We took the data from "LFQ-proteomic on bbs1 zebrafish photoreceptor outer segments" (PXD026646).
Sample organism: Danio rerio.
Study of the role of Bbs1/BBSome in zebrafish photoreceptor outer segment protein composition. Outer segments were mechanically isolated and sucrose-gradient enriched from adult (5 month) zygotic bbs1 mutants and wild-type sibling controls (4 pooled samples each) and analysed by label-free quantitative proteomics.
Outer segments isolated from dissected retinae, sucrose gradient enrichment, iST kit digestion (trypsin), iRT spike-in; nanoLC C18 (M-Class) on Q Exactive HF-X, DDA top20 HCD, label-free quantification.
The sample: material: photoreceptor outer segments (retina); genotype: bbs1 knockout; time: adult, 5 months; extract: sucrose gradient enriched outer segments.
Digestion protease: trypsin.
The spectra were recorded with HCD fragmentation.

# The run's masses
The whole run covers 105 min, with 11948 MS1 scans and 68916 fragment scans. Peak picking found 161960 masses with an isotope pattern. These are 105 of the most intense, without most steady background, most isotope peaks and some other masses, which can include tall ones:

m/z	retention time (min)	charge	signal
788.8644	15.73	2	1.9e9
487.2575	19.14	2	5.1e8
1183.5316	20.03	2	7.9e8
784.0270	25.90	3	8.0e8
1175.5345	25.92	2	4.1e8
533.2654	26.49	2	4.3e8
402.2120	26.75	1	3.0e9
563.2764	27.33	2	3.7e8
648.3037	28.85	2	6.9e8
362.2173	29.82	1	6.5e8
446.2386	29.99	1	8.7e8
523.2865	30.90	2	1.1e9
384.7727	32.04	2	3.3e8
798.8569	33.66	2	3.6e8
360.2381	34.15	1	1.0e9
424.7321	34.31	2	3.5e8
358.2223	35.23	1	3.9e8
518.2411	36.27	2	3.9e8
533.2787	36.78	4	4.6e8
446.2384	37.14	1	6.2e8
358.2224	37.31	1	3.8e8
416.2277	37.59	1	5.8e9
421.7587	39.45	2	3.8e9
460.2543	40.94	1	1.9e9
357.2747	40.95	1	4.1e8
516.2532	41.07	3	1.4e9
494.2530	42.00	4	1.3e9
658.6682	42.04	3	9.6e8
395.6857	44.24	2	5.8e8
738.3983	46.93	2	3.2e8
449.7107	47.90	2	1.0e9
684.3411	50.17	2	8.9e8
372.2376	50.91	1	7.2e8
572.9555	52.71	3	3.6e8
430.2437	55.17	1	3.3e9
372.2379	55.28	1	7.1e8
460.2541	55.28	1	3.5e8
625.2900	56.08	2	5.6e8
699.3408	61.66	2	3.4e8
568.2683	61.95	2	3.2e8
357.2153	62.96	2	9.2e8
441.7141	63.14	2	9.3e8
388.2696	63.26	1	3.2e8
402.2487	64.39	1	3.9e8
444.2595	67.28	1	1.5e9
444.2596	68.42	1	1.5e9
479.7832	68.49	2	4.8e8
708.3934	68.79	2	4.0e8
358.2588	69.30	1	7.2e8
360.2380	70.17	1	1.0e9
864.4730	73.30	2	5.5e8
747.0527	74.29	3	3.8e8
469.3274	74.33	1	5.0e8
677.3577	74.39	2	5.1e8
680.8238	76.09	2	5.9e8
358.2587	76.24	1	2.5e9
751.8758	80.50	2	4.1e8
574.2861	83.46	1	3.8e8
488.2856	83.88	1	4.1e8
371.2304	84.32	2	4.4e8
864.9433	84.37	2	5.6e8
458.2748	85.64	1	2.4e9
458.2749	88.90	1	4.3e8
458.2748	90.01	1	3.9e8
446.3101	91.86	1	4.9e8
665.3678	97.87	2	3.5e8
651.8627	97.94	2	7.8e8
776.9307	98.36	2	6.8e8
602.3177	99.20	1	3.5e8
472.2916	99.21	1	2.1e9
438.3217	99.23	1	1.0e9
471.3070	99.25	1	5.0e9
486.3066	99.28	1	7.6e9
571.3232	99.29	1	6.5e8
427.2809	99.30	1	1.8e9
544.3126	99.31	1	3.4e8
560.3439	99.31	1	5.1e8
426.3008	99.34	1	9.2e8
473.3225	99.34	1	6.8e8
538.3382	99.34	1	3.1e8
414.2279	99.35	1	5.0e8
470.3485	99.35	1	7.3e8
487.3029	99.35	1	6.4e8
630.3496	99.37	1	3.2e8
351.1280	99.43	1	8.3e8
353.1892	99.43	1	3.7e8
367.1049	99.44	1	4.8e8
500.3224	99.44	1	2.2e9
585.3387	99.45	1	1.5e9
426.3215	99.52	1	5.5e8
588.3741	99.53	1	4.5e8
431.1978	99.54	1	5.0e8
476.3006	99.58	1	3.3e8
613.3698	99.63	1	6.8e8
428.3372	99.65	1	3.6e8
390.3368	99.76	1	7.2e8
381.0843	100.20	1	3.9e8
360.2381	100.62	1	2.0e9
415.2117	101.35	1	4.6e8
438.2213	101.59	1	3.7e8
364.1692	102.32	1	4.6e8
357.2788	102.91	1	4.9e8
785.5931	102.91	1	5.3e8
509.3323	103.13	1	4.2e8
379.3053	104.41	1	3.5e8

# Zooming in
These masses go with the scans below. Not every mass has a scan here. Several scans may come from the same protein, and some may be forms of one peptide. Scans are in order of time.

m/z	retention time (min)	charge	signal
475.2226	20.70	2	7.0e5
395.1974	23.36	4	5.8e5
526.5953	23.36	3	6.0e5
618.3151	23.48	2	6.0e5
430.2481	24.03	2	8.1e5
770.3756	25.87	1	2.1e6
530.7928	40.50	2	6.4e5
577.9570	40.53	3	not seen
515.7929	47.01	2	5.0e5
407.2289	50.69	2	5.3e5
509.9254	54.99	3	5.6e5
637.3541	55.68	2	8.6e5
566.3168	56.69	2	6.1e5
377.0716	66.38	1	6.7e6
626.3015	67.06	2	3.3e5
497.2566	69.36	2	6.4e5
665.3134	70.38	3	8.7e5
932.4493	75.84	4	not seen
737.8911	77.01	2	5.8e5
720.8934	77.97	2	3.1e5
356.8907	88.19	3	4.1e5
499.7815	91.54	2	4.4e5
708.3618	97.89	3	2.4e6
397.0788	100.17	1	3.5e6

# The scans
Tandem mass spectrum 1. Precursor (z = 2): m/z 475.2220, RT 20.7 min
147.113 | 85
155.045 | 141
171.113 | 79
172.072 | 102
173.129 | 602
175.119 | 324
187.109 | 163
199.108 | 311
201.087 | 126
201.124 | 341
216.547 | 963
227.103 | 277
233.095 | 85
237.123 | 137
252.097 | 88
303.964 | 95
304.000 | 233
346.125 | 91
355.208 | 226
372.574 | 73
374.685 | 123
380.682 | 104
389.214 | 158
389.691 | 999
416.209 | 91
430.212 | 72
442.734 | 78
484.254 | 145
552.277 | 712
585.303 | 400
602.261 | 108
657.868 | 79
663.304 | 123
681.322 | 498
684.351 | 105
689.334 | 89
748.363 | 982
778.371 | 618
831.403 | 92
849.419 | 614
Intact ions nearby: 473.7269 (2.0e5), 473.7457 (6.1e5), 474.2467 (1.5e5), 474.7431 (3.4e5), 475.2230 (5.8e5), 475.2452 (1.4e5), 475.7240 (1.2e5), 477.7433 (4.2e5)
Possible identities:
  GNPEYVDR 99%
Labelled peaks:
147.113 | 85 none
155.045 | 141 b2-NH3
171.113 | 79 none
172.072 | 102 b2
173.129 | 602 none
175.119 | 324 y1
187.109 | 163 none
199.108 | 311 none
201.087 | 126 none
201.124 | 341 none
216.547 | 963 none
227.103 | 277 none
233.095 | 85 none
237.123 | 137 none
252.097 | 88 b3-NH3
303.964 | 95 none
304.000 | 233 none
346.125 | 91 none
355.208 | 226 none
372.574 | 73 none
374.685 | 123 none
380.682 | 104 y6-H2O 2+
389.214 | 158 y3
389.691 | 999 y6 2+
416.209 | 91 none
430.212 | 72 none
442.734 | 78 none
484.254 | 145 none
552.277 | 712 y4
585.303 | 400 none
602.261 | 108 none
657.868 | 79 none
663.304 | 123 y5-H2O
681.322 | 498 y5
684.351 | 105 none
689.334 | 89 none
748.363 | 982 none
778.371 | 618 y6
831.403 | 92 none
849.419 | 614 none

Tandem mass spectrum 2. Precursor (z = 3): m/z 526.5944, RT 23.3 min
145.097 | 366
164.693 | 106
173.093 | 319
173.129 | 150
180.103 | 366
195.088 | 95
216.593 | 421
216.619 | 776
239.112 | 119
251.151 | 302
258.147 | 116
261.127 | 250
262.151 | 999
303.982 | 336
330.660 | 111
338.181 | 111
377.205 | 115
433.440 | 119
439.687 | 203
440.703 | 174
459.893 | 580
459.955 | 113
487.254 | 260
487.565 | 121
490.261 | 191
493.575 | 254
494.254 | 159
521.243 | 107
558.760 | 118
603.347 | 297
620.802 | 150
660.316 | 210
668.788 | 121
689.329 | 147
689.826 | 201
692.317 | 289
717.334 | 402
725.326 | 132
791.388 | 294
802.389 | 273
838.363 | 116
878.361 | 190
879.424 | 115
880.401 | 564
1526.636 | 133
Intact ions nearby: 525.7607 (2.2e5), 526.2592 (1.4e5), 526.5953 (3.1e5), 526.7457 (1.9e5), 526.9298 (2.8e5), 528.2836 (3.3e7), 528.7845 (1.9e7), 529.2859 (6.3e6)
Possible identities:
  VTHEENQHLLDSR 99%
Labelled peaks:
145.097 | 366 none
164.693 | 106 none
173.093 | 319 none
173.129 | 150 a2
180.103 | 366 none
195.088 | 95 none
216.593 | 421 none
216.619 | 776 none
239.112 | 119 none
251.151 | 302 none
258.147 | 116 none
261.127 | 250 none
262.151 | 999 y2
303.982 | 336 none
330.660 | 111 none
338.181 | 111 b3
377.205 | 115 none
433.440 | 119 none
439.687 | 203 none
440.703 | 174 none
459.893 | 580 none
459.955 | 113 none
487.254 | 260 none
487.565 | 121 none
490.261 | 191 y4
493.575 | 254 y12 3+
494.254 | 159 none
521.243 | 107 none
558.760 | 118 none
603.347 | 297 y5
620.802 | 150 y10 2+
660.316 | 210 none
668.788 | 121 none
689.329 | 147 y11 2+
689.826 | 201 y11 2+ isotope
692.317 | 289 none
717.334 | 402 none
725.326 | 132 none
791.388 | 294 none
802.389 | 273 none
838.363 | 116 b7
878.361 | 190 none
879.424 | 115 none
880.401 | 564 none
1526.636 | 133 none

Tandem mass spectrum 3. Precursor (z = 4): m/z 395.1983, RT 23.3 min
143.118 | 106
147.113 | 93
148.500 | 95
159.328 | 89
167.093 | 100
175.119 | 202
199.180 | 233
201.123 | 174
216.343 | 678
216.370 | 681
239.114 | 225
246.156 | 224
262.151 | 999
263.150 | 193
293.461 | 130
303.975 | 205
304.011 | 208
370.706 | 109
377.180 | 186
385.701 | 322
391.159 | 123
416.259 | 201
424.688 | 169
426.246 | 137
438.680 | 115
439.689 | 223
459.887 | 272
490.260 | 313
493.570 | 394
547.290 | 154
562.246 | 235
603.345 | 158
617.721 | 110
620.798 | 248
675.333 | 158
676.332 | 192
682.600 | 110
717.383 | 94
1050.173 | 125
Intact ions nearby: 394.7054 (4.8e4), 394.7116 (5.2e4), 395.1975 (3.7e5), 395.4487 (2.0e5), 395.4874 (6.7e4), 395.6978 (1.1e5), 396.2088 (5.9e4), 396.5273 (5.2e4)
The same neutral mass as scan 2, at another charge and at about the same time. Shared peaks include that scan's y2, y4, y5, y10 2+ and y12 3+.
Possible identities:
  VTHEENQHLLDSR 99%
Labelled peaks:
143.118 | 106 none
147.113 | 93 none
148.500 | 95 none
159.328 | 89 none
167.093 | 100 none
175.119 | 202 y1
199.180 | 233 none
201.123 | 174 b2
216.343 | 678 none
216.370 | 681 none
239.114 | 225 none
246.156 | 224 none
262.151 | 999 y2
263.150 | 193 none
293.461 | 130 none
303.975 | 205 none
304.011 | 208 none
370.706 | 109 y6 2+
377.180 | 186 y3
385.701 | 322 none
391.159 | 123 none
416.259 | 201 none
424.688 | 169 none
426.246 | 137 none
438.680 | 115 none
439.689 | 223 none
459.887 | 272 y11 3+
490.260 | 313 y4
493.570 | 394 y12 3+
547.290 | 154 none
562.246 | 235 none
603.345 | 158 y5
617.721 | 110 none
620.798 | 248 y10 2+
675.333 | 158 none
676.332 | 192 none
682.600 | 110 none
717.383 | 94 none
1050.173 | 125 none

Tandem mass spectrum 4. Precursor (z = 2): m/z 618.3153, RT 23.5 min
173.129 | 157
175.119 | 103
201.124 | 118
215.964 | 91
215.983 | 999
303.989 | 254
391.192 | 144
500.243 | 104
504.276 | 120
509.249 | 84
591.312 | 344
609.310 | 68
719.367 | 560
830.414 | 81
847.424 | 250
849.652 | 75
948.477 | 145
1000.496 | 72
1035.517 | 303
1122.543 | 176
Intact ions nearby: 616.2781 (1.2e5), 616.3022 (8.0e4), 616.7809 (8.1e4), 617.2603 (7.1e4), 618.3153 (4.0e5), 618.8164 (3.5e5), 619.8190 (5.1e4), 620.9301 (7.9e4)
Possible identities:
  LSSTQQSLSER 99%
Labelled peaks:
173.129 | 157 a2
175.119 | 103 y1
201.124 | 118 b2
215.964 | 91 none
215.983 | 999 none
303.989 | 254 none
391.192 | 144 y3
500.243 | 104 b5-NH3
504.276 | 120 y4
509.249 | 84 y9-H2O 2+
591.312 | 344 y5
609.310 | 68 prec-H2O 2+
719.367 | 560 y6
830.414 | 81 y7-NH3
847.424 | 250 y7
849.652 | 75 none
948.477 | 145 y8
1000.496 | 72 none
1035.517 | 303 y9
1122.543 | 176 y10

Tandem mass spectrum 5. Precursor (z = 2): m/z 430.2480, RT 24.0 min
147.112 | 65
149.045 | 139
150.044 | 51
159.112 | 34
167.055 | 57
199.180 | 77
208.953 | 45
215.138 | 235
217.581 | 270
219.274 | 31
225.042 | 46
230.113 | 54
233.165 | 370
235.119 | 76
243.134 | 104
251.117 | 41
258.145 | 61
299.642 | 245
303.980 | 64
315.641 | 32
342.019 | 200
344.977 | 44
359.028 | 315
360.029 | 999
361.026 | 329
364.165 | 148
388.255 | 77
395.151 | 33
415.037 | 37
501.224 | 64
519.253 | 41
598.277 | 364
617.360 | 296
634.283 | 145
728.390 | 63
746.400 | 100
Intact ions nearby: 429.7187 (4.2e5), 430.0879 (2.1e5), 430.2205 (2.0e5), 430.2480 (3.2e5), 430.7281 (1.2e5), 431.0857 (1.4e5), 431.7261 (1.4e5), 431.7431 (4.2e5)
Possible identities:
  LETQLQK 55%
Labelled peaks:
147.112 | 65 y1
149.045 | 139 none
150.044 | 51 none
159.112 | 34 none
167.055 | 57 none
199.180 | 77 none
208.953 | 45 none
215.138 | 235 a2
217.581 | 270 none
219.274 | 31 none
225.042 | 46 none
230.113 | 54 none
233.165 | 370 none
235.119 | 76 none
243.134 | 104 b2
251.117 | 41 none
258.145 | 61 y2-NH3
299.642 | 245 none
303.980 | 64 none
315.641 | 32 none
342.019 | 200 none
344.977 | 44 none
359.028 | 315 none
360.029 | 999 none
361.026 | 329 none
364.165 | 148 none
388.255 | 77 y3
395.151 | 33 none
415.037 | 37 none
501.224 | 64 none
519.253 | 41 none
598.277 | 364 none
617.360 | 296 y5
634.283 | 145 none
728.390 | 63 y6-H2O
746.400 | 100 y6

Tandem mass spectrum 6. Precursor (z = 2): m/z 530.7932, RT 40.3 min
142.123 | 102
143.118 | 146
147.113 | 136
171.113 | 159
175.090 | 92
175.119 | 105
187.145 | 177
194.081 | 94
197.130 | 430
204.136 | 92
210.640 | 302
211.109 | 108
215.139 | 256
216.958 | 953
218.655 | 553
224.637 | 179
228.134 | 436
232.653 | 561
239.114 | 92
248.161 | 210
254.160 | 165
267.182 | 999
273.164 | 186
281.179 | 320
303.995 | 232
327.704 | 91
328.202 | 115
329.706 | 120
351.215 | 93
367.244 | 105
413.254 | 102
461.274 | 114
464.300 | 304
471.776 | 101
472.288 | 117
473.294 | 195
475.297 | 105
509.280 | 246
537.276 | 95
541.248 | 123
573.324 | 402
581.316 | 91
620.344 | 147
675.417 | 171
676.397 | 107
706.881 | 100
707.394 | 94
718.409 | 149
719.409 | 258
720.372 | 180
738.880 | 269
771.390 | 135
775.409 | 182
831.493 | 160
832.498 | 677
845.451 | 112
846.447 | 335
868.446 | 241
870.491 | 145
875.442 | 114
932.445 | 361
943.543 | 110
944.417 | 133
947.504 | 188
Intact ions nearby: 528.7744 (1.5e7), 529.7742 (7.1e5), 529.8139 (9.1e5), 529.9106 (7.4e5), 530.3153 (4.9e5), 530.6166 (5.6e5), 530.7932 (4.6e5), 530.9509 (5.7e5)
Possible identities:
  LTAWQTVNK 70%
Labelled peaks:
142.123 | 102 none
143.118 | 146 none
147.113 | 136 y1
171.113 | 159 none
175.090 | 92 none
175.119 | 105 none
187.145 | 177 a2
194.081 | 94 none
197.130 | 430 b2-H2O
204.136 | 92 none
210.640 | 302 none
211.109 | 108 none
215.139 | 256 b2
216.958 | 953 none
218.655 | 553 none
224.637 | 179 none
228.134 | 436 none
232.653 | 561 none
239.114 | 92 none
248.161 | 210 none
254.160 | 165 none
267.182 | 999 none
273.164 | 186 none
281.179 | 320 none
303.995 | 232 none
327.704 | 91 none
328.202 | 115 none
329.706 | 120 none
351.215 | 93 none
367.244 | 105 none
413.254 | 102 none
461.274 | 114 y4
464.300 | 304 none
471.776 | 101 none
472.288 | 117 none
473.294 | 195 none
475.297 | 105 none
509.280 | 246 none
537.276 | 95 none
541.248 | 123 none
573.324 | 402 none
581.316 | 91 none
620.344 | 147 none
675.417 | 171 none
676.397 | 107 none
706.881 | 100 none
707.394 | 94 none
718.409 | 149 none
719.409 | 258 none
720.372 | 180 none
738.880 | 269 none
771.390 | 135 none
775.409 | 182 y6
831.493 | 160 none
832.498 | 677 none
845.451 | 112 none
846.447 | 335 y7
868.446 | 241 none
870.491 | 145 none
875.442 | 114 none
932.445 | 361 none
943.543 | 110 none
944.417 | 133 none
947.504 | 188 y8
Likely also present: LPRPPPPDM(+15.99)PESLK, 3+, precursor 530.62. Ions: 367.24 = b3 | 464.30 = b4 | 573.32 = y5 | 870.49 = b8 | 932.45 = y8

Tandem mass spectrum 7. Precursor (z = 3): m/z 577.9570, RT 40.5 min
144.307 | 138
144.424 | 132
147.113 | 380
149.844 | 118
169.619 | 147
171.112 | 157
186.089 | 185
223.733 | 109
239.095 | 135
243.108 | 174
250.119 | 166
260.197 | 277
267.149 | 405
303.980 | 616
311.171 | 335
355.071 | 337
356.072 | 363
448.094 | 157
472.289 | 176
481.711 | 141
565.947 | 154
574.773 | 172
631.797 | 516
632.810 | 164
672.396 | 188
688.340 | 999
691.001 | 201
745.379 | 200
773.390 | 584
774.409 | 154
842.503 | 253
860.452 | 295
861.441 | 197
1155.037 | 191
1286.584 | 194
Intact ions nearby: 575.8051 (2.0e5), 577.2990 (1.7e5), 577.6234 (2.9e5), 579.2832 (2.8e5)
Possible identities:
  ANGLLNTEDREEEIK with an M+1 precursor 99%
Labelled peaks:
144.307 | 138 none
144.424 | 132 none
147.113 | 380 y1
149.844 | 118 none
169.619 | 147 none
171.112 | 157 none
186.089 | 185 b2
223.733 | 109 none
239.095 | 135 none
243.108 | 174 b3
250.119 | 166 none
260.197 | 277 y2
267.149 | 405 none
303.980 | 616 none
311.171 | 335 none
355.071 | 337 none
356.072 | 363 none
448.094 | 157 none
472.289 | 176 none
481.711 | 141 none
565.947 | 154 none
574.773 | 172 y9 2+
631.797 | 516 y10 2+
632.810 | 164 none
672.396 | 188 none
688.340 | 999 y11 2+
691.001 | 201 none
745.379 | 200 none
773.390 | 584 y13 2+
774.409 | 154 none
842.503 | 253 none
860.452 | 295 none
861.441 | 197 none
1155.037 | 191 none
1286.584 | 194 none

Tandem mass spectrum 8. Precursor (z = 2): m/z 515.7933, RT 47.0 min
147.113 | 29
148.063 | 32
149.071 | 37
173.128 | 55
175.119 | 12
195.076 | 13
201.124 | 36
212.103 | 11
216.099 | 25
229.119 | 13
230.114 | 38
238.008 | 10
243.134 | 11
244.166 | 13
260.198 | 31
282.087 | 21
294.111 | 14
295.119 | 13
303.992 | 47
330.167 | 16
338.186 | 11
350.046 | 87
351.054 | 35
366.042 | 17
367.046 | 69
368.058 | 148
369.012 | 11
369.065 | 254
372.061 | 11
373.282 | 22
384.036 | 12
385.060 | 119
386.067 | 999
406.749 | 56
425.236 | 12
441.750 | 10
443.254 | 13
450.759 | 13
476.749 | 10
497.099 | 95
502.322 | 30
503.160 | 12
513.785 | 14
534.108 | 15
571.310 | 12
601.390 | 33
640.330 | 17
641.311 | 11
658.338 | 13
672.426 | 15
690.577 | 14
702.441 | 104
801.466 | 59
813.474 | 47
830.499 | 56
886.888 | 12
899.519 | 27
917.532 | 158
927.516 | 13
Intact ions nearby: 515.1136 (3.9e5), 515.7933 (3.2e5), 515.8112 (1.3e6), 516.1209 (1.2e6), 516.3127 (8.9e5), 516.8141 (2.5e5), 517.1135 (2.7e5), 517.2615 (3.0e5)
Possible identities:
  TQEEVLALK 45%
Labelled peaks:
147.113 | 29 y1
148.063 | 32 none
149.071 | 37 none
173.128 | 55 none
175.119 | 12 none
195.076 | 13 none
201.124 | 36 none
212.103 | 11 b2-H2O
216.099 | 25 none
229.119 | 13 none
230.114 | 38 b2
238.008 | 10 none
243.134 | 11 none
244.166 | 13 none
260.198 | 31 y2
282.087 | 21 none
294.111 | 14 none
295.119 | 13 none
303.992 | 47 none
330.167 | 16 none
338.186 | 11 none
350.046 | 87 none
351.054 | 35 none
366.042 | 17 none
367.046 | 69 none
368.058 | 148 none
369.012 | 11 none
369.065 | 254 none
372.061 | 11 none
373.282 | 22 none
384.036 | 12 none
385.060 | 119 none
386.067 | 999 none
406.749 | 56 none
425.236 | 12 none
441.750 | 10 none
443.254 | 13 none
450.759 | 13 none
476.749 | 10 none
497.099 | 95 none
502.322 | 30 none
503.160 | 12 none
513.785 | 14 none
534.108 | 15 none
571.310 | 12 none
601.390 | 33 none
640.330 | 17 none
641.311 | 11 none
658.338 | 13 none
672.426 | 15 y6
690.577 | 14 none
702.441 | 104 none
801.466 | 59 y7
813.474 | 47 none
830.499 | 56 none
886.888 | 12 none
899.519 | 27 none
917.532 | 158 none
927.516 | 13 none
Likely also present: ISQTVEIIK, 2+, precursor 515.81. Ions: 201.12 = b2 | 373.28 = y3 | 502.32 = y4 | 601.39 = y5 | 658.34 = b6 | 702.44 = y6 | 830.50 = y7 | 917.53 = y8

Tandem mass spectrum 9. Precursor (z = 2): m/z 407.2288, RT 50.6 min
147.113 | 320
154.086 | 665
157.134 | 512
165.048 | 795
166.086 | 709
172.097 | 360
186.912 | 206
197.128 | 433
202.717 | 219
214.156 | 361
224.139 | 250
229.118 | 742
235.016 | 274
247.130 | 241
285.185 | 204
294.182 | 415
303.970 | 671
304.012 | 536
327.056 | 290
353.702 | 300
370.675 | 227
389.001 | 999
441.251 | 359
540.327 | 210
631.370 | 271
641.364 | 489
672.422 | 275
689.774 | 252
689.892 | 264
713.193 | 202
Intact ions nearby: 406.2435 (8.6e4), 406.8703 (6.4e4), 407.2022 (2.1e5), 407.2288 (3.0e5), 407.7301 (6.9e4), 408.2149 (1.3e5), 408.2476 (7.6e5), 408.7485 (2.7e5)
Possible identities:
  ATTVFFK 90%
Labelled peaks:
147.113 | 320 y1
154.086 | 665 none
157.134 | 512 none
165.048 | 795 none
166.086 | 709 none
172.097 | 360 none
186.912 | 206 none
197.128 | 433 none
202.717 | 219 none
214.156 | 361 none
224.139 | 250 none
229.118 | 742 none
235.016 | 274 none
247.130 | 241 none
285.185 | 204 none
294.182 | 415 y2
303.970 | 671 none
304.012 | 536 none
327.056 | 290 none
353.702 | 300 none
370.675 | 227 none
389.001 | 999 none
441.251 | 359 y3
540.327 | 210 none
631.370 | 271 none
641.364 | 489 y5
672.422 | 275 none
689.774 | 252 none
689.892 | 264 none
713.193 | 202 none

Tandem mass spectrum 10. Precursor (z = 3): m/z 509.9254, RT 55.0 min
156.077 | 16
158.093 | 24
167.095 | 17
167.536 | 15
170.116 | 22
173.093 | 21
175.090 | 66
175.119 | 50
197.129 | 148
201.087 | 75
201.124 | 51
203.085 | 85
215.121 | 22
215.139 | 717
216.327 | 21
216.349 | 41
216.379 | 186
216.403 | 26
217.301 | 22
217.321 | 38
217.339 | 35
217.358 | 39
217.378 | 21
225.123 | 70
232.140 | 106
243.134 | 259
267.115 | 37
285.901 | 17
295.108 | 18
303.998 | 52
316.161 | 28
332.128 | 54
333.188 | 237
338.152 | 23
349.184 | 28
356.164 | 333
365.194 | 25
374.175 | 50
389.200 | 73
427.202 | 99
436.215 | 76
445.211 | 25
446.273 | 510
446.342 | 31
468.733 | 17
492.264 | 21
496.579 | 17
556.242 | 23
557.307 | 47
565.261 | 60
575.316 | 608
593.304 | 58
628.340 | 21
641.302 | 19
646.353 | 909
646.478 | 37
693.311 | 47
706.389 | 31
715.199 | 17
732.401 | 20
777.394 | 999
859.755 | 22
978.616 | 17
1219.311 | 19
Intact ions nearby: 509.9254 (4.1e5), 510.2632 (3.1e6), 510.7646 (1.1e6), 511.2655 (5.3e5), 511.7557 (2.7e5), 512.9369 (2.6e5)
Possible identities:
  DLNHLLQQESSSR with an M+1 precursor 80%
Labelled peaks:
156.077 | 16 none
158.093 | 24 y1-NH3
167.095 | 17 none
167.536 | 15 none
170.116 | 22 none
173.093 | 21 none
175.090 | 66 none
175.119 | 50 y1
197.129 | 148 none
201.087 | 75 none
201.124 | 51 a2
203.085 | 85 none
215.121 | 22 none
215.139 | 717 none
216.327 | 21 none
216.349 | 41 none
216.379 | 186 none
216.403 | 26 none
217.301 | 22 none
217.321 | 38 none
217.339 | 35 none
217.358 | 39 none
217.378 | 21 none
225.123 | 70 none
232.140 | 106 none
243.134 | 259 none
267.115 | 37 none
285.901 | 17 none
295.108 | 18 none
303.998 | 52 none
316.161 | 28 none
332.128 | 54 none
333.188 | 237 none
338.152 | 23 none
349.184 | 28 y3
356.164 | 333 none
365.194 | 25 none
374.175 | 50 none
389.200 | 73 none
427.202 | 99 none
436.215 | 76 y4
445.211 | 25 none
446.273 | 510 none
446.342 | 31 none
468.733 | 17 none
492.264 | 21 none
496.579 | 17 none
556.242 | 23 none
557.307 | 47 none
565.261 | 60 y5
575.316 | 608 none
593.304 | 58 b5
628.340 | 21 none
641.302 | 19 none
646.353 | 909 none
646.478 | 37 none
693.311 | 47 y6
706.389 | 31 b6
715.199 | 17 none
732.401 | 20 none
777.394 | 999 none
859.755 | 22 none
978.616 | 17 none
1219.311 | 19 none

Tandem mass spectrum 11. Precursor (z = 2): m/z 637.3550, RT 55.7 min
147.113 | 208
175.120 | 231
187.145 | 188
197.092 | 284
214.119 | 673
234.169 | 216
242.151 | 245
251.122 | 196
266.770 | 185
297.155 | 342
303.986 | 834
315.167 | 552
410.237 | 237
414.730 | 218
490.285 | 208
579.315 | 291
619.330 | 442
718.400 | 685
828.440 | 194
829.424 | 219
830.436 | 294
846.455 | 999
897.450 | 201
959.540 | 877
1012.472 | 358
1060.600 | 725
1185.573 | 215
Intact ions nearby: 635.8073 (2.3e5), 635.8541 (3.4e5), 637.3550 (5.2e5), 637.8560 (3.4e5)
Possible identities:
  VNTLQVELTEK 99%
Labelled peaks:
147.113 | 208 y1
175.120 | 231 none
187.145 | 188 none
197.092 | 284 b2-NH3
214.119 | 673 b2
234.169 | 216 none
242.151 | 245 internal LQ
251.122 | 196 none
266.770 | 185 none
297.155 | 342 b3-H2O
303.986 | 834 none
315.167 | 552 b3
410.237 | 237 b4-H2O
414.730 | 218 y7-H2O 2+
490.285 | 208 y4
579.315 | 291 none
619.330 | 442 y5
718.400 | 685 y6
828.440 | 194 y7-H2O
829.424 | 219 y7-NH3
830.436 | 294 none
846.455 | 999 y7
897.450 | 201 none
959.540 | 877 y8
1012.472 | 358 none
1060.600 | 725 none
1185.573 | 215 none

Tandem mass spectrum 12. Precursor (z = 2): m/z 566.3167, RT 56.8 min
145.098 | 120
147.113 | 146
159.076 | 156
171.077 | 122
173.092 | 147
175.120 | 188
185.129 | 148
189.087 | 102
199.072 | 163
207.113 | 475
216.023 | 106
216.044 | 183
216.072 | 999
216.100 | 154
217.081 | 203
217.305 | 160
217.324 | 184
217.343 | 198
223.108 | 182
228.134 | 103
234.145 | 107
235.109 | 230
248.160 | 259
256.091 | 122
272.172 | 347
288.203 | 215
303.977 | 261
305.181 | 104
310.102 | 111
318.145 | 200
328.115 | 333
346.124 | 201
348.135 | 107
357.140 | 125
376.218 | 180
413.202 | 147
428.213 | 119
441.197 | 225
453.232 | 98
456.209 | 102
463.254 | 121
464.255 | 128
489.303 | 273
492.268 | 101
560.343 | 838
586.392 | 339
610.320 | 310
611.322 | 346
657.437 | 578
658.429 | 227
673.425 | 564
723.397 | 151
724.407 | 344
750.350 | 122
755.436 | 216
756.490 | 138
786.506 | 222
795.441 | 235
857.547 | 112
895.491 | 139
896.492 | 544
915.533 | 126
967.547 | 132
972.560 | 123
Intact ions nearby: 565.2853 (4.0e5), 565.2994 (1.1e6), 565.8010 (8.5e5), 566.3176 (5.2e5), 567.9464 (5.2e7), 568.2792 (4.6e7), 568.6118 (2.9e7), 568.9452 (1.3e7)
Possible identities:
  ESELLALQTK 99%
Labelled peaks:
145.098 | 120 none
147.113 | 146 y1
159.076 | 156 none
171.077 | 122 none
173.092 | 147 none
175.120 | 188 none
185.129 | 148 none
189.087 | 102 a2
199.072 | 163 b2-H2O
207.113 | 475 none
216.023 | 106 none
216.044 | 183 none
216.072 | 999 none
216.100 | 154 none
217.081 | 203 b2
217.305 | 160 none
217.324 | 184 none
217.343 | 198 none
223.108 | 182 none
228.134 | 103 none
234.145 | 107 none
235.109 | 230 none
248.160 | 259 y2
256.091 | 122 none
272.172 | 347 none
288.203 | 215 none
303.977 | 261 none
305.181 | 104 none
310.102 | 111 none
318.145 | 200 none
328.115 | 333 b3-H2O
346.124 | 201 b3
348.135 | 107 none
357.140 | 125 none
376.218 | 180 y3
413.202 | 147 none
428.213 | 119 none
441.197 | 225 b4-H2O
453.232 | 98 none
456.209 | 102 none
463.254 | 121 none
464.255 | 128 none
489.303 | 273 y4
492.268 | 101 none
560.343 | 838 y5
586.392 | 339 none
610.320 | 310 none
611.322 | 346 none
657.437 | 578 none
658.429 | 227 none
673.425 | 564 y6
723.397 | 151 none
724.407 | 344 none
750.350 | 122 none
755.436 | 216 none
756.490 | 138 none
786.506 | 222 y7
795.441 | 235 none
857.547 | 112 none
895.491 | 139 none
896.492 | 544 none
915.533 | 126 none
967.547 | 132 none
972.560 | 123 none
Likely also present: YATALFSAASK, 2+, precursor 565.30. Ions: 234.15 = y2 | 235.11 = b2 | 305.18 = y3 | 463.25 = y5 | 610.32 = y6 | 895.49 = y9

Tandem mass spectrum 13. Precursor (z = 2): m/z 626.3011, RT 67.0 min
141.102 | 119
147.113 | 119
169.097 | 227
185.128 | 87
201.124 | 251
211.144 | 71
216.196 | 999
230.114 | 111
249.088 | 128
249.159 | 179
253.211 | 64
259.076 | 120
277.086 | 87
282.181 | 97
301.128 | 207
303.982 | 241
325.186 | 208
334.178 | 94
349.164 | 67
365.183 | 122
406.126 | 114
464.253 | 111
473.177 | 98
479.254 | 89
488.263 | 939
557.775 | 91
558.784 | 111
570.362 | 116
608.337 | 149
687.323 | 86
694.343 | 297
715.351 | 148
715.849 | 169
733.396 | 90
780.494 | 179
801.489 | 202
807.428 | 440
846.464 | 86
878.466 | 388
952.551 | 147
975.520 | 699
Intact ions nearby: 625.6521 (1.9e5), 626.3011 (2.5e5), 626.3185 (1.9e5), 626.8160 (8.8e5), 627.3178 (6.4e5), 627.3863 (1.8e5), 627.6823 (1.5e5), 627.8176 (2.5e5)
Possible identities:
  M(+15.99)EELMNVLEK 90%
Labelled peaks:
141.102 | 119 none
147.113 | 119 y1
169.097 | 227 none
185.128 | 87 none
201.124 | 251 none
211.144 | 71 none
216.196 | 999 none
230.114 | 111 none
249.088 | 128 a2
249.159 | 179 none
253.211 | 64 none
259.076 | 120 b2-H2O
277.086 | 87 b2
282.181 | 97 none
301.128 | 207 none
303.982 | 241 none
325.186 | 208 none
334.178 | 94 none
349.164 | 67 none
365.183 | 122 none
406.126 | 114 b3
464.253 | 111 none
473.177 | 98 none
479.254 | 89 y8-H2O 2+
488.263 | 939 y8 2+
557.775 | 91 none
558.784 | 111 none
570.362 | 116 none
608.337 | 149 none
687.323 | 86 none
694.343 | 297 none
715.351 | 148 none
715.849 | 169 none
733.396 | 90 y6
780.494 | 179 none
801.489 | 202 none
807.428 | 440 none
846.464 | 86 none
878.466 | 388 none
952.551 | 147 none
975.520 | 699 y8
Likely also present: GGYPALTEVMSK, 2+, precursor 626.82. Ions: 365.18 = y3 | 464.25 = y4 | 694.34 = y6 | 807.43 = y7 | 878.47 = y8

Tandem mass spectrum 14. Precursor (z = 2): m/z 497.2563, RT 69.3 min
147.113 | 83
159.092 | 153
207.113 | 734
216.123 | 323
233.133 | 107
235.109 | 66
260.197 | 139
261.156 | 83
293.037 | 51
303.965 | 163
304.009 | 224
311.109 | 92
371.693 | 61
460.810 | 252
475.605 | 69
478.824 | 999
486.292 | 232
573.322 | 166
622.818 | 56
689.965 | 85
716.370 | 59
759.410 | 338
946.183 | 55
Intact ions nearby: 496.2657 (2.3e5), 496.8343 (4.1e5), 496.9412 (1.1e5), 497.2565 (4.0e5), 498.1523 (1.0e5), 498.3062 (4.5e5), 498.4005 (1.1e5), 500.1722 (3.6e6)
Possible identities:
  SFWSPELK 99%
Labelled peaks:
147.113 | 83 y1
159.092 | 153 W immonium
207.113 | 734 a2
216.123 | 323 none
233.133 | 107 none
235.109 | 66 b2
260.197 | 139 y2
261.156 | 83 none
293.037 | 51 none
303.965 | 163 none
304.009 | 224 none
311.109 | 92 none
371.693 | 61 y6-NH3 2+
460.810 | 252 none
475.605 | 69 none
478.824 | 999 none
486.292 | 232 y4
573.322 | 166 y5
622.818 | 56 none
689.965 | 85 none
716.370 | 59 none
759.410 | 338 y6
946.183 | 55 none

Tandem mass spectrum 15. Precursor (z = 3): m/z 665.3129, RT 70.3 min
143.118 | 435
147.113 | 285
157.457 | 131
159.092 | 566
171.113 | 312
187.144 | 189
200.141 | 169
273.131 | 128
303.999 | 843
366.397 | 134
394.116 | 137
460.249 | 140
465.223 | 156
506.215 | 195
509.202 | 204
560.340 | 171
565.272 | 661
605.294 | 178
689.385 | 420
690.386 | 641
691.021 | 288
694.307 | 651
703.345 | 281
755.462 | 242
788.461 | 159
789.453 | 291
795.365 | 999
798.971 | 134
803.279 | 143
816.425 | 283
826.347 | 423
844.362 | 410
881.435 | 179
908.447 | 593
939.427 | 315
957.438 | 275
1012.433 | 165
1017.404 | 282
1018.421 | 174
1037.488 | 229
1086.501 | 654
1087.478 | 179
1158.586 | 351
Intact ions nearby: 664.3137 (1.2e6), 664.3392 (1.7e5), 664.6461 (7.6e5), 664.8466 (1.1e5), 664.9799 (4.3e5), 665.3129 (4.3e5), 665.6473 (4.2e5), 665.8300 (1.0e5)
Possible identities:
  AGGGDHFTTIELTEENFR 90%
Labelled peaks:
143.118 | 435 none
147.113 | 285 none
157.457 | 131 none
159.092 | 566 none
171.113 | 312 none
187.144 | 189 none
200.141 | 169 none
273.131 | 128 none
303.999 | 843 none
366.397 | 134 none
394.116 | 137 none
460.249 | 140 none
465.223 | 156 none
506.215 | 195 none
509.202 | 204 none
560.340 | 171 none
565.272 | 661 y4
605.294 | 178 none
689.385 | 420 none
690.386 | 641 none
691.021 | 288 none
694.307 | 651 y5
703.345 | 281 none
755.462 | 242 none
788.461 | 159 none
789.453 | 291 none
795.365 | 999 y6
798.971 | 134 none
803.279 | 143 none
816.425 | 283 none
826.347 | 423 b9-H2O
844.362 | 410 b9
881.435 | 179 none
908.447 | 593 y7
939.427 | 315 b10-H2O
957.438 | 275 b10
1012.433 | 165 none
1017.404 | 282 none
1018.421 | 174 none
1037.488 | 229 y8
1086.501 | 654 b11
1087.478 | 179 none
1158.586 | 351 none

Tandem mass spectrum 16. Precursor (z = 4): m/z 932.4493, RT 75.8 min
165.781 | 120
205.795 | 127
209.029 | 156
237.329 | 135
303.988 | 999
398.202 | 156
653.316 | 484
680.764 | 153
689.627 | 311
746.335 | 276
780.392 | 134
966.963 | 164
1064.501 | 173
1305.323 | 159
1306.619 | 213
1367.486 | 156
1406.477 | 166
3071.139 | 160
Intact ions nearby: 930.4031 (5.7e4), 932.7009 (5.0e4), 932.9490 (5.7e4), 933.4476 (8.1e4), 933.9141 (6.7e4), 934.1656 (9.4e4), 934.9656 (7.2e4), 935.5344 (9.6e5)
Possible identities: no peptide assigned

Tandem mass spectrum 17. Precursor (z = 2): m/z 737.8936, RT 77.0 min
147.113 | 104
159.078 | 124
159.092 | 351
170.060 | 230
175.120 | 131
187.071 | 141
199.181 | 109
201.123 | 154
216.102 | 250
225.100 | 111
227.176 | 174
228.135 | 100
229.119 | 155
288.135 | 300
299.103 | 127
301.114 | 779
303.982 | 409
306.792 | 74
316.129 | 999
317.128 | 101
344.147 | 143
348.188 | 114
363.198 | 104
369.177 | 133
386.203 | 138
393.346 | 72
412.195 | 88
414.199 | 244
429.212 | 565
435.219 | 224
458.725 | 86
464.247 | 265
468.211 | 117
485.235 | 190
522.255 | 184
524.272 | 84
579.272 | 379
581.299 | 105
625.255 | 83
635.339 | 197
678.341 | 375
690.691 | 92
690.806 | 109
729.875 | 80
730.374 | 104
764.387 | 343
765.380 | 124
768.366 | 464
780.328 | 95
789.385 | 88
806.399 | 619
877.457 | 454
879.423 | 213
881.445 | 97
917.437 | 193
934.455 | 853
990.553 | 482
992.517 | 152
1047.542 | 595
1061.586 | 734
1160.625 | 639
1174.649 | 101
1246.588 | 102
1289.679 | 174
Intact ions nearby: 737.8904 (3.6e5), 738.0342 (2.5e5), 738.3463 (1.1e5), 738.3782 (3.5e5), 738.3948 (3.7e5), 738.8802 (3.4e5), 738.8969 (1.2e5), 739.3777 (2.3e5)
Possible identities:
  DANIALLELSSSNK 99%
Labelled peaks:
147.113 | 104 y1
159.078 | 124 a2
159.092 | 351 none
170.060 | 230 none
175.120 | 131 none
187.071 | 141 b2
199.181 | 109 none
201.123 | 154 none
216.102 | 250 none
225.100 | 111 none
227.176 | 174 none
228.135 | 100 none
229.119 | 155 none
288.135 | 300 none
299.103 | 127 none
301.114 | 779 b3
303.982 | 409 none
306.792 | 74 none
316.129 | 999 none
317.128 | 101 none
344.147 | 143 none
348.188 | 114 y3
363.198 | 104 none
369.177 | 133 none
386.203 | 138 a4
393.346 | 72 none
412.195 | 88 none
414.199 | 244 b4
429.212 | 565 none
435.219 | 224 y4
458.725 | 86 none
464.247 | 265 none
468.211 | 117 b5-NH3
485.235 | 190 b5
522.255 | 184 y5
524.272 | 84 none
579.272 | 379 none
581.299 | 105 b6-NH3
625.255 | 83 none
635.339 | 197 y6
678.341 | 375 none
690.691 | 92 none
690.806 | 109 none
729.875 | 80 none
730.374 | 104 none
764.387 | 343 y7
765.380 | 124 none
768.366 | 464 none
780.328 | 95 none
789.385 | 88 none
806.399 | 619 none
877.457 | 454 y8
879.423 | 213 none
881.445 | 97 none
917.437 | 193 none
934.455 | 853 none
990.553 | 482 y9
992.517 | 152 none
1047.542 | 595 none
1061.586 | 734 y10
1160.625 | 639 none
1174.649 | 101 none
1246.588 | 102 none
1289.679 | 174 none
Likely also present: WELLQQVDTSTR, 2+, precursor 738.38. Ions: 175.12 = y1 | 316.13 = b2 | 363.20 = y3 | 429.21 = b3 | 464.25 = y4 | 579.27 = y5 | 678.34 = y6 | 806.40 = y7 | 934.46 = y8 | 1047.54 = y9 | 1160.63 = y10

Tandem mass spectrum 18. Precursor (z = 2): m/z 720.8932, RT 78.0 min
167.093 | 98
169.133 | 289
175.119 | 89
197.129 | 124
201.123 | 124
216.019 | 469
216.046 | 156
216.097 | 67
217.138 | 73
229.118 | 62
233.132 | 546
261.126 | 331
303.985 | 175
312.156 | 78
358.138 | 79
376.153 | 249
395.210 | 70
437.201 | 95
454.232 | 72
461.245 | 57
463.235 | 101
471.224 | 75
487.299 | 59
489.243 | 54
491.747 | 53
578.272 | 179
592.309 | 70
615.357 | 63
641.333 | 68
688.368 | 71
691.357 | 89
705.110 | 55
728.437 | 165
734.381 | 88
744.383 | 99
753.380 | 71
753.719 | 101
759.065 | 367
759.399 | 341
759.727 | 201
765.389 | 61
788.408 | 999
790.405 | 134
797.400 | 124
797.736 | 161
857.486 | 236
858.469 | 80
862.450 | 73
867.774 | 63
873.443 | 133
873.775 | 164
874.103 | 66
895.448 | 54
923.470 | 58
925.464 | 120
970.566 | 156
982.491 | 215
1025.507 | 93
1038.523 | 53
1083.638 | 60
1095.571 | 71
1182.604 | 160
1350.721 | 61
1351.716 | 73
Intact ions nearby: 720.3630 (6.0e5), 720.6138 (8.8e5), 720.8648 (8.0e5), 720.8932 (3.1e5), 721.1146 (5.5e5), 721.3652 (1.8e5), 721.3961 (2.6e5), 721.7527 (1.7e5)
Possible identities:
  GGGGELLELQAQLR 90%
Labelled peaks:
167.093 | 98 none
169.133 | 289 none
175.119 | 89 y1
197.129 | 124 none
201.123 | 124 none
216.019 | 469 none
216.046 | 156 none
216.097 | 67 none
217.138 | 73 none
229.118 | 62 none
233.132 | 546 none
261.126 | 331 none
303.985 | 175 none
312.156 | 78 none
358.138 | 79 b5
376.153 | 249 none
395.210 | 70 none
437.201 | 95 none
454.232 | 72 none
461.245 | 57 none
463.235 | 101 none
471.224 | 75 b6
487.299 | 59 y4
489.243 | 54 none
491.747 | 53 none
578.272 | 179 none
592.309 | 70 none
615.357 | 63 y5
641.333 | 68 none
688.368 | 71 none
691.357 | 89 none
705.110 | 55 none
728.437 | 165 y6
734.381 | 88 none
744.383 | 99 none
753.380 | 71 none
753.719 | 101 none
759.065 | 367 none
759.399 | 341 none
759.727 | 201 none
765.389 | 61 none
788.408 | 999 none
790.405 | 134 none
797.400 | 124 none
797.736 | 161 none
857.486 | 236 y7
858.469 | 80 none
862.450 | 73 none
867.774 | 63 none
873.443 | 133 none
873.775 | 164 none
874.103 | 66 none
895.448 | 54 none
923.470 | 58 none
925.464 | 120 none
970.566 | 156 y8
982.491 | 215 none
1025.507 | 93 b11
1038.523 | 53 none
1083.638 | 60 y9
1095.571 | 71 none
1182.604 | 160 none
1350.721 | 61 none
1351.716 | 73 none

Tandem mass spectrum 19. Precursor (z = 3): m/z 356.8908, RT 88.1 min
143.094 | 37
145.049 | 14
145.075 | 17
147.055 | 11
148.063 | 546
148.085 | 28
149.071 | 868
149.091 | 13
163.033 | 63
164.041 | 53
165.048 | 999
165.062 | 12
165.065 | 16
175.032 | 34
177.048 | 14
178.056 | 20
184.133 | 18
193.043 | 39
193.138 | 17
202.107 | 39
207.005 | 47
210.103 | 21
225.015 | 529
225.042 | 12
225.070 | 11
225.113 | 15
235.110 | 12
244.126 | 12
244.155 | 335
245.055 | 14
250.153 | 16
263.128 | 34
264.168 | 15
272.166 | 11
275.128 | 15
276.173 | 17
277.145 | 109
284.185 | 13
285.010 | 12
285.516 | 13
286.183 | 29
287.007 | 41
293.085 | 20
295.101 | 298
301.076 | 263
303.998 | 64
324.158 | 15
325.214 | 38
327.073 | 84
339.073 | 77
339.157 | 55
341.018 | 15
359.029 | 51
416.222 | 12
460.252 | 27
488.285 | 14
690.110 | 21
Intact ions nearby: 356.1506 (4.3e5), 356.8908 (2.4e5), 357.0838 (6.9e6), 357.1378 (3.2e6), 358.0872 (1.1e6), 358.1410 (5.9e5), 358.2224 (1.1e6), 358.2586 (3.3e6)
Possible identities: no peptide assigned

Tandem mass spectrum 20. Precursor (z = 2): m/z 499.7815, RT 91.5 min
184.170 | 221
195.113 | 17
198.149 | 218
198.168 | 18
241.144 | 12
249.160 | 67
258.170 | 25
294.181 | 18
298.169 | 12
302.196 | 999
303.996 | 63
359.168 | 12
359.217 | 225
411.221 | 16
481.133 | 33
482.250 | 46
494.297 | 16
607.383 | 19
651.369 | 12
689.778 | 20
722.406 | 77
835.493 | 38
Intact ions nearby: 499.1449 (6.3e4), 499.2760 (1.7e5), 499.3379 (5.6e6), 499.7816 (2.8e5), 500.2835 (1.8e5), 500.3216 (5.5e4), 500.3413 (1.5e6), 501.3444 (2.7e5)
Possible identities:
  YLDLSLFK 90%
Labelled peaks:
184.170 | 221 none
195.113 | 17 none
198.149 | 218 none
198.168 | 18 none
241.144 | 12 none
249.160 | 67 a2
258.170 | 25 none
294.181 | 18 y2
298.169 | 12 none
302.196 | 999 none
303.996 | 63 none
359.168 | 12 none
359.217 | 225 none
411.221 | 16 none
481.133 | 33 none
482.250 | 46 none
494.297 | 16 y4
607.383 | 19 y5
651.369 | 12 none
689.778 | 20 none
722.406 | 77 y6
835.493 | 38 y7

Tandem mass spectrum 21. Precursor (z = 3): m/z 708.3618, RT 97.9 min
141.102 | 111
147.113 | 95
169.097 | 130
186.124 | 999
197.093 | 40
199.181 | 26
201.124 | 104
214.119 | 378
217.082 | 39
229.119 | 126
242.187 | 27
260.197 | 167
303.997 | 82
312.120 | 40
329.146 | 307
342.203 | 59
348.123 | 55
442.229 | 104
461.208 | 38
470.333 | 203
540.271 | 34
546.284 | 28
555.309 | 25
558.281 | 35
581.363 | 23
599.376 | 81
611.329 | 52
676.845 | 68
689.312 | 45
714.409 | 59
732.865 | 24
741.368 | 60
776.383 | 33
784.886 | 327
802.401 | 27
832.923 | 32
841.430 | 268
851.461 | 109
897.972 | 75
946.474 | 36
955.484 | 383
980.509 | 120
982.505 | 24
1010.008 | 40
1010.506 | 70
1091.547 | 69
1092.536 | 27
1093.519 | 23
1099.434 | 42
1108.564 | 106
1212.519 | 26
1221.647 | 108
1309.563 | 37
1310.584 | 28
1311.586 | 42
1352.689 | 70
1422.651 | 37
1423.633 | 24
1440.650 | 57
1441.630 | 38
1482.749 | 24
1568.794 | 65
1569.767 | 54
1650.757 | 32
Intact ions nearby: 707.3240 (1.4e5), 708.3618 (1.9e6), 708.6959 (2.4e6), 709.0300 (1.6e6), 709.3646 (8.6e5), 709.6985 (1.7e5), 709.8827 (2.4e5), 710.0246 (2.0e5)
Possible identities:
  NVDLLSEMLQEHDEPILK 99%
Labelled peaks:
141.102 | 111 none
147.113 | 95 y1
169.097 | 130 none
186.124 | 999 a2
197.093 | 40 b2-NH3
199.181 | 26 none
201.124 | 104 internal LS
214.119 | 378 b2
217.082 | 39 internal SE
229.119 | 126 internal DL
242.187 | 27 y2-H2O
260.197 | 167 y2
303.997 | 82 none
312.120 | 40 b3-NH3
329.146 | 307 b3
342.203 | 59 internal DLL
348.123 | 55 internal SEM
442.229 | 104 b4
461.208 | 38 internal LSEM
470.333 | 203 y4
540.271 | 34 none
546.284 | 28 none
555.309 | 25 b5
558.281 | 35 none
581.363 | 23 y5-H2O
599.376 | 81 y5
611.329 | 52 y10 2+
676.845 | 68 y11 2+
689.312 | 45 none
714.409 | 59 y6
732.865 | 24 none
741.368 | 60 y12 2+
776.383 | 33 none
784.886 | 327 y13 2+
802.401 | 27 none
832.923 | 32 none
841.430 | 268 y14 2+
851.461 | 109 y7
897.972 | 75 y15 2+
946.474 | 36 y16-H2O 2+
955.484 | 383 y16 2+
980.509 | 120 y8
982.505 | 24 none
1010.008 | 40 none
1010.506 | 70 none
1091.547 | 69 y9-NH3
1092.536 | 27 none
1093.519 | 23 none
1099.434 | 42 none
1108.564 | 106 y9
1212.519 | 26 none
1221.647 | 108 y10
1309.563 | 37 none
1310.584 | 28 none
1311.586 | 42 none
1352.689 | 70 y11
1422.651 | 37 none
1423.633 | 24 none
1440.650 | 57 none
1441.630 | 38 none
1482.749 | 24 none
1568.794 | 65 none
1569.767 | 54 none
1650.757 | 32 none

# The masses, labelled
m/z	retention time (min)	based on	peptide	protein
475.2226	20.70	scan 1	GNPEYVDR	erc2
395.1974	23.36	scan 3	VTHEENQHLLDSR	erc2
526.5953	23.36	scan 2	VTHEENQHLLDSR	erc2
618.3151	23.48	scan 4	LSSTQQSLSER	erc2
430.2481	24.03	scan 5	LETQLQK (uncertain)	erc2, if the peptide is right
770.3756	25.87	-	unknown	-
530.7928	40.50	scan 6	LTAWQTVNK (uncertain)	Uncharacterized protein isoform X1 (A0AC58J7B9), if the peptide is right
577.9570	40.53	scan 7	ANGLLNTEDREEEIK with an M+1 precursor	erc2
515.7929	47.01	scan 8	TQEEVLALK (only a guess)	erc2, if the peptide is right
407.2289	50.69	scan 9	ATTVFFK	Uncharacterized protein isoform X1 (A0AC58J7B9)
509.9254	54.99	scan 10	DLNHLLQQESSSR with an M+1 precursor (uncertain)	erc2, if the peptide is right
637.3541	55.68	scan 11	VNTLQVELTEK	erc2
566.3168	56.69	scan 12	ESELLALQTK	erc2
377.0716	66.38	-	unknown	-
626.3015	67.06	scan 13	M(+15.99)EELMNVLEK	erc2
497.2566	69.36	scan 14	SFWSPELK	erc2
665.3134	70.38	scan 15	AGGGDHFTTIELTEENFR	erc2
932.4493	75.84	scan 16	unknown	-
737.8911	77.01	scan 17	DANIALLELSSSNK	erc2
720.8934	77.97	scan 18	GGGGELLELQAQLR	erc2
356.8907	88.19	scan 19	unknown	-
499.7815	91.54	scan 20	YLDLSLFK	Uncharacterized protein isoform X1 (A0AC58J7B9)
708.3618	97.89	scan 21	NVDLLSEMLQEHDEPILK	nap1l1
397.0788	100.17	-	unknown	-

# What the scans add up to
- Scans 1, 2, 3, 4, 7, 11, 12, 13, 14, 15, 17 and 18: 11 peptides of ERC protein 2 isoform X1 (erc2, A0AB32U3W7). These scans cover residues 141-154, 183-190, 212-224, 258-275, 421-435, 462-471, 644-654, 727-734, 864-873, 885-895 and 929-942 of its 1168 residues. Scans 5, 8 and 10 may belong here too.
- Scans 9 and 20: 2 peptides of Uncharacterized protein isoform X1 (zgc:165507, A0AC58J7B9). These scans cover residues 38-44 and 229-236 of its 480 residues. Scan 6 may belong here too.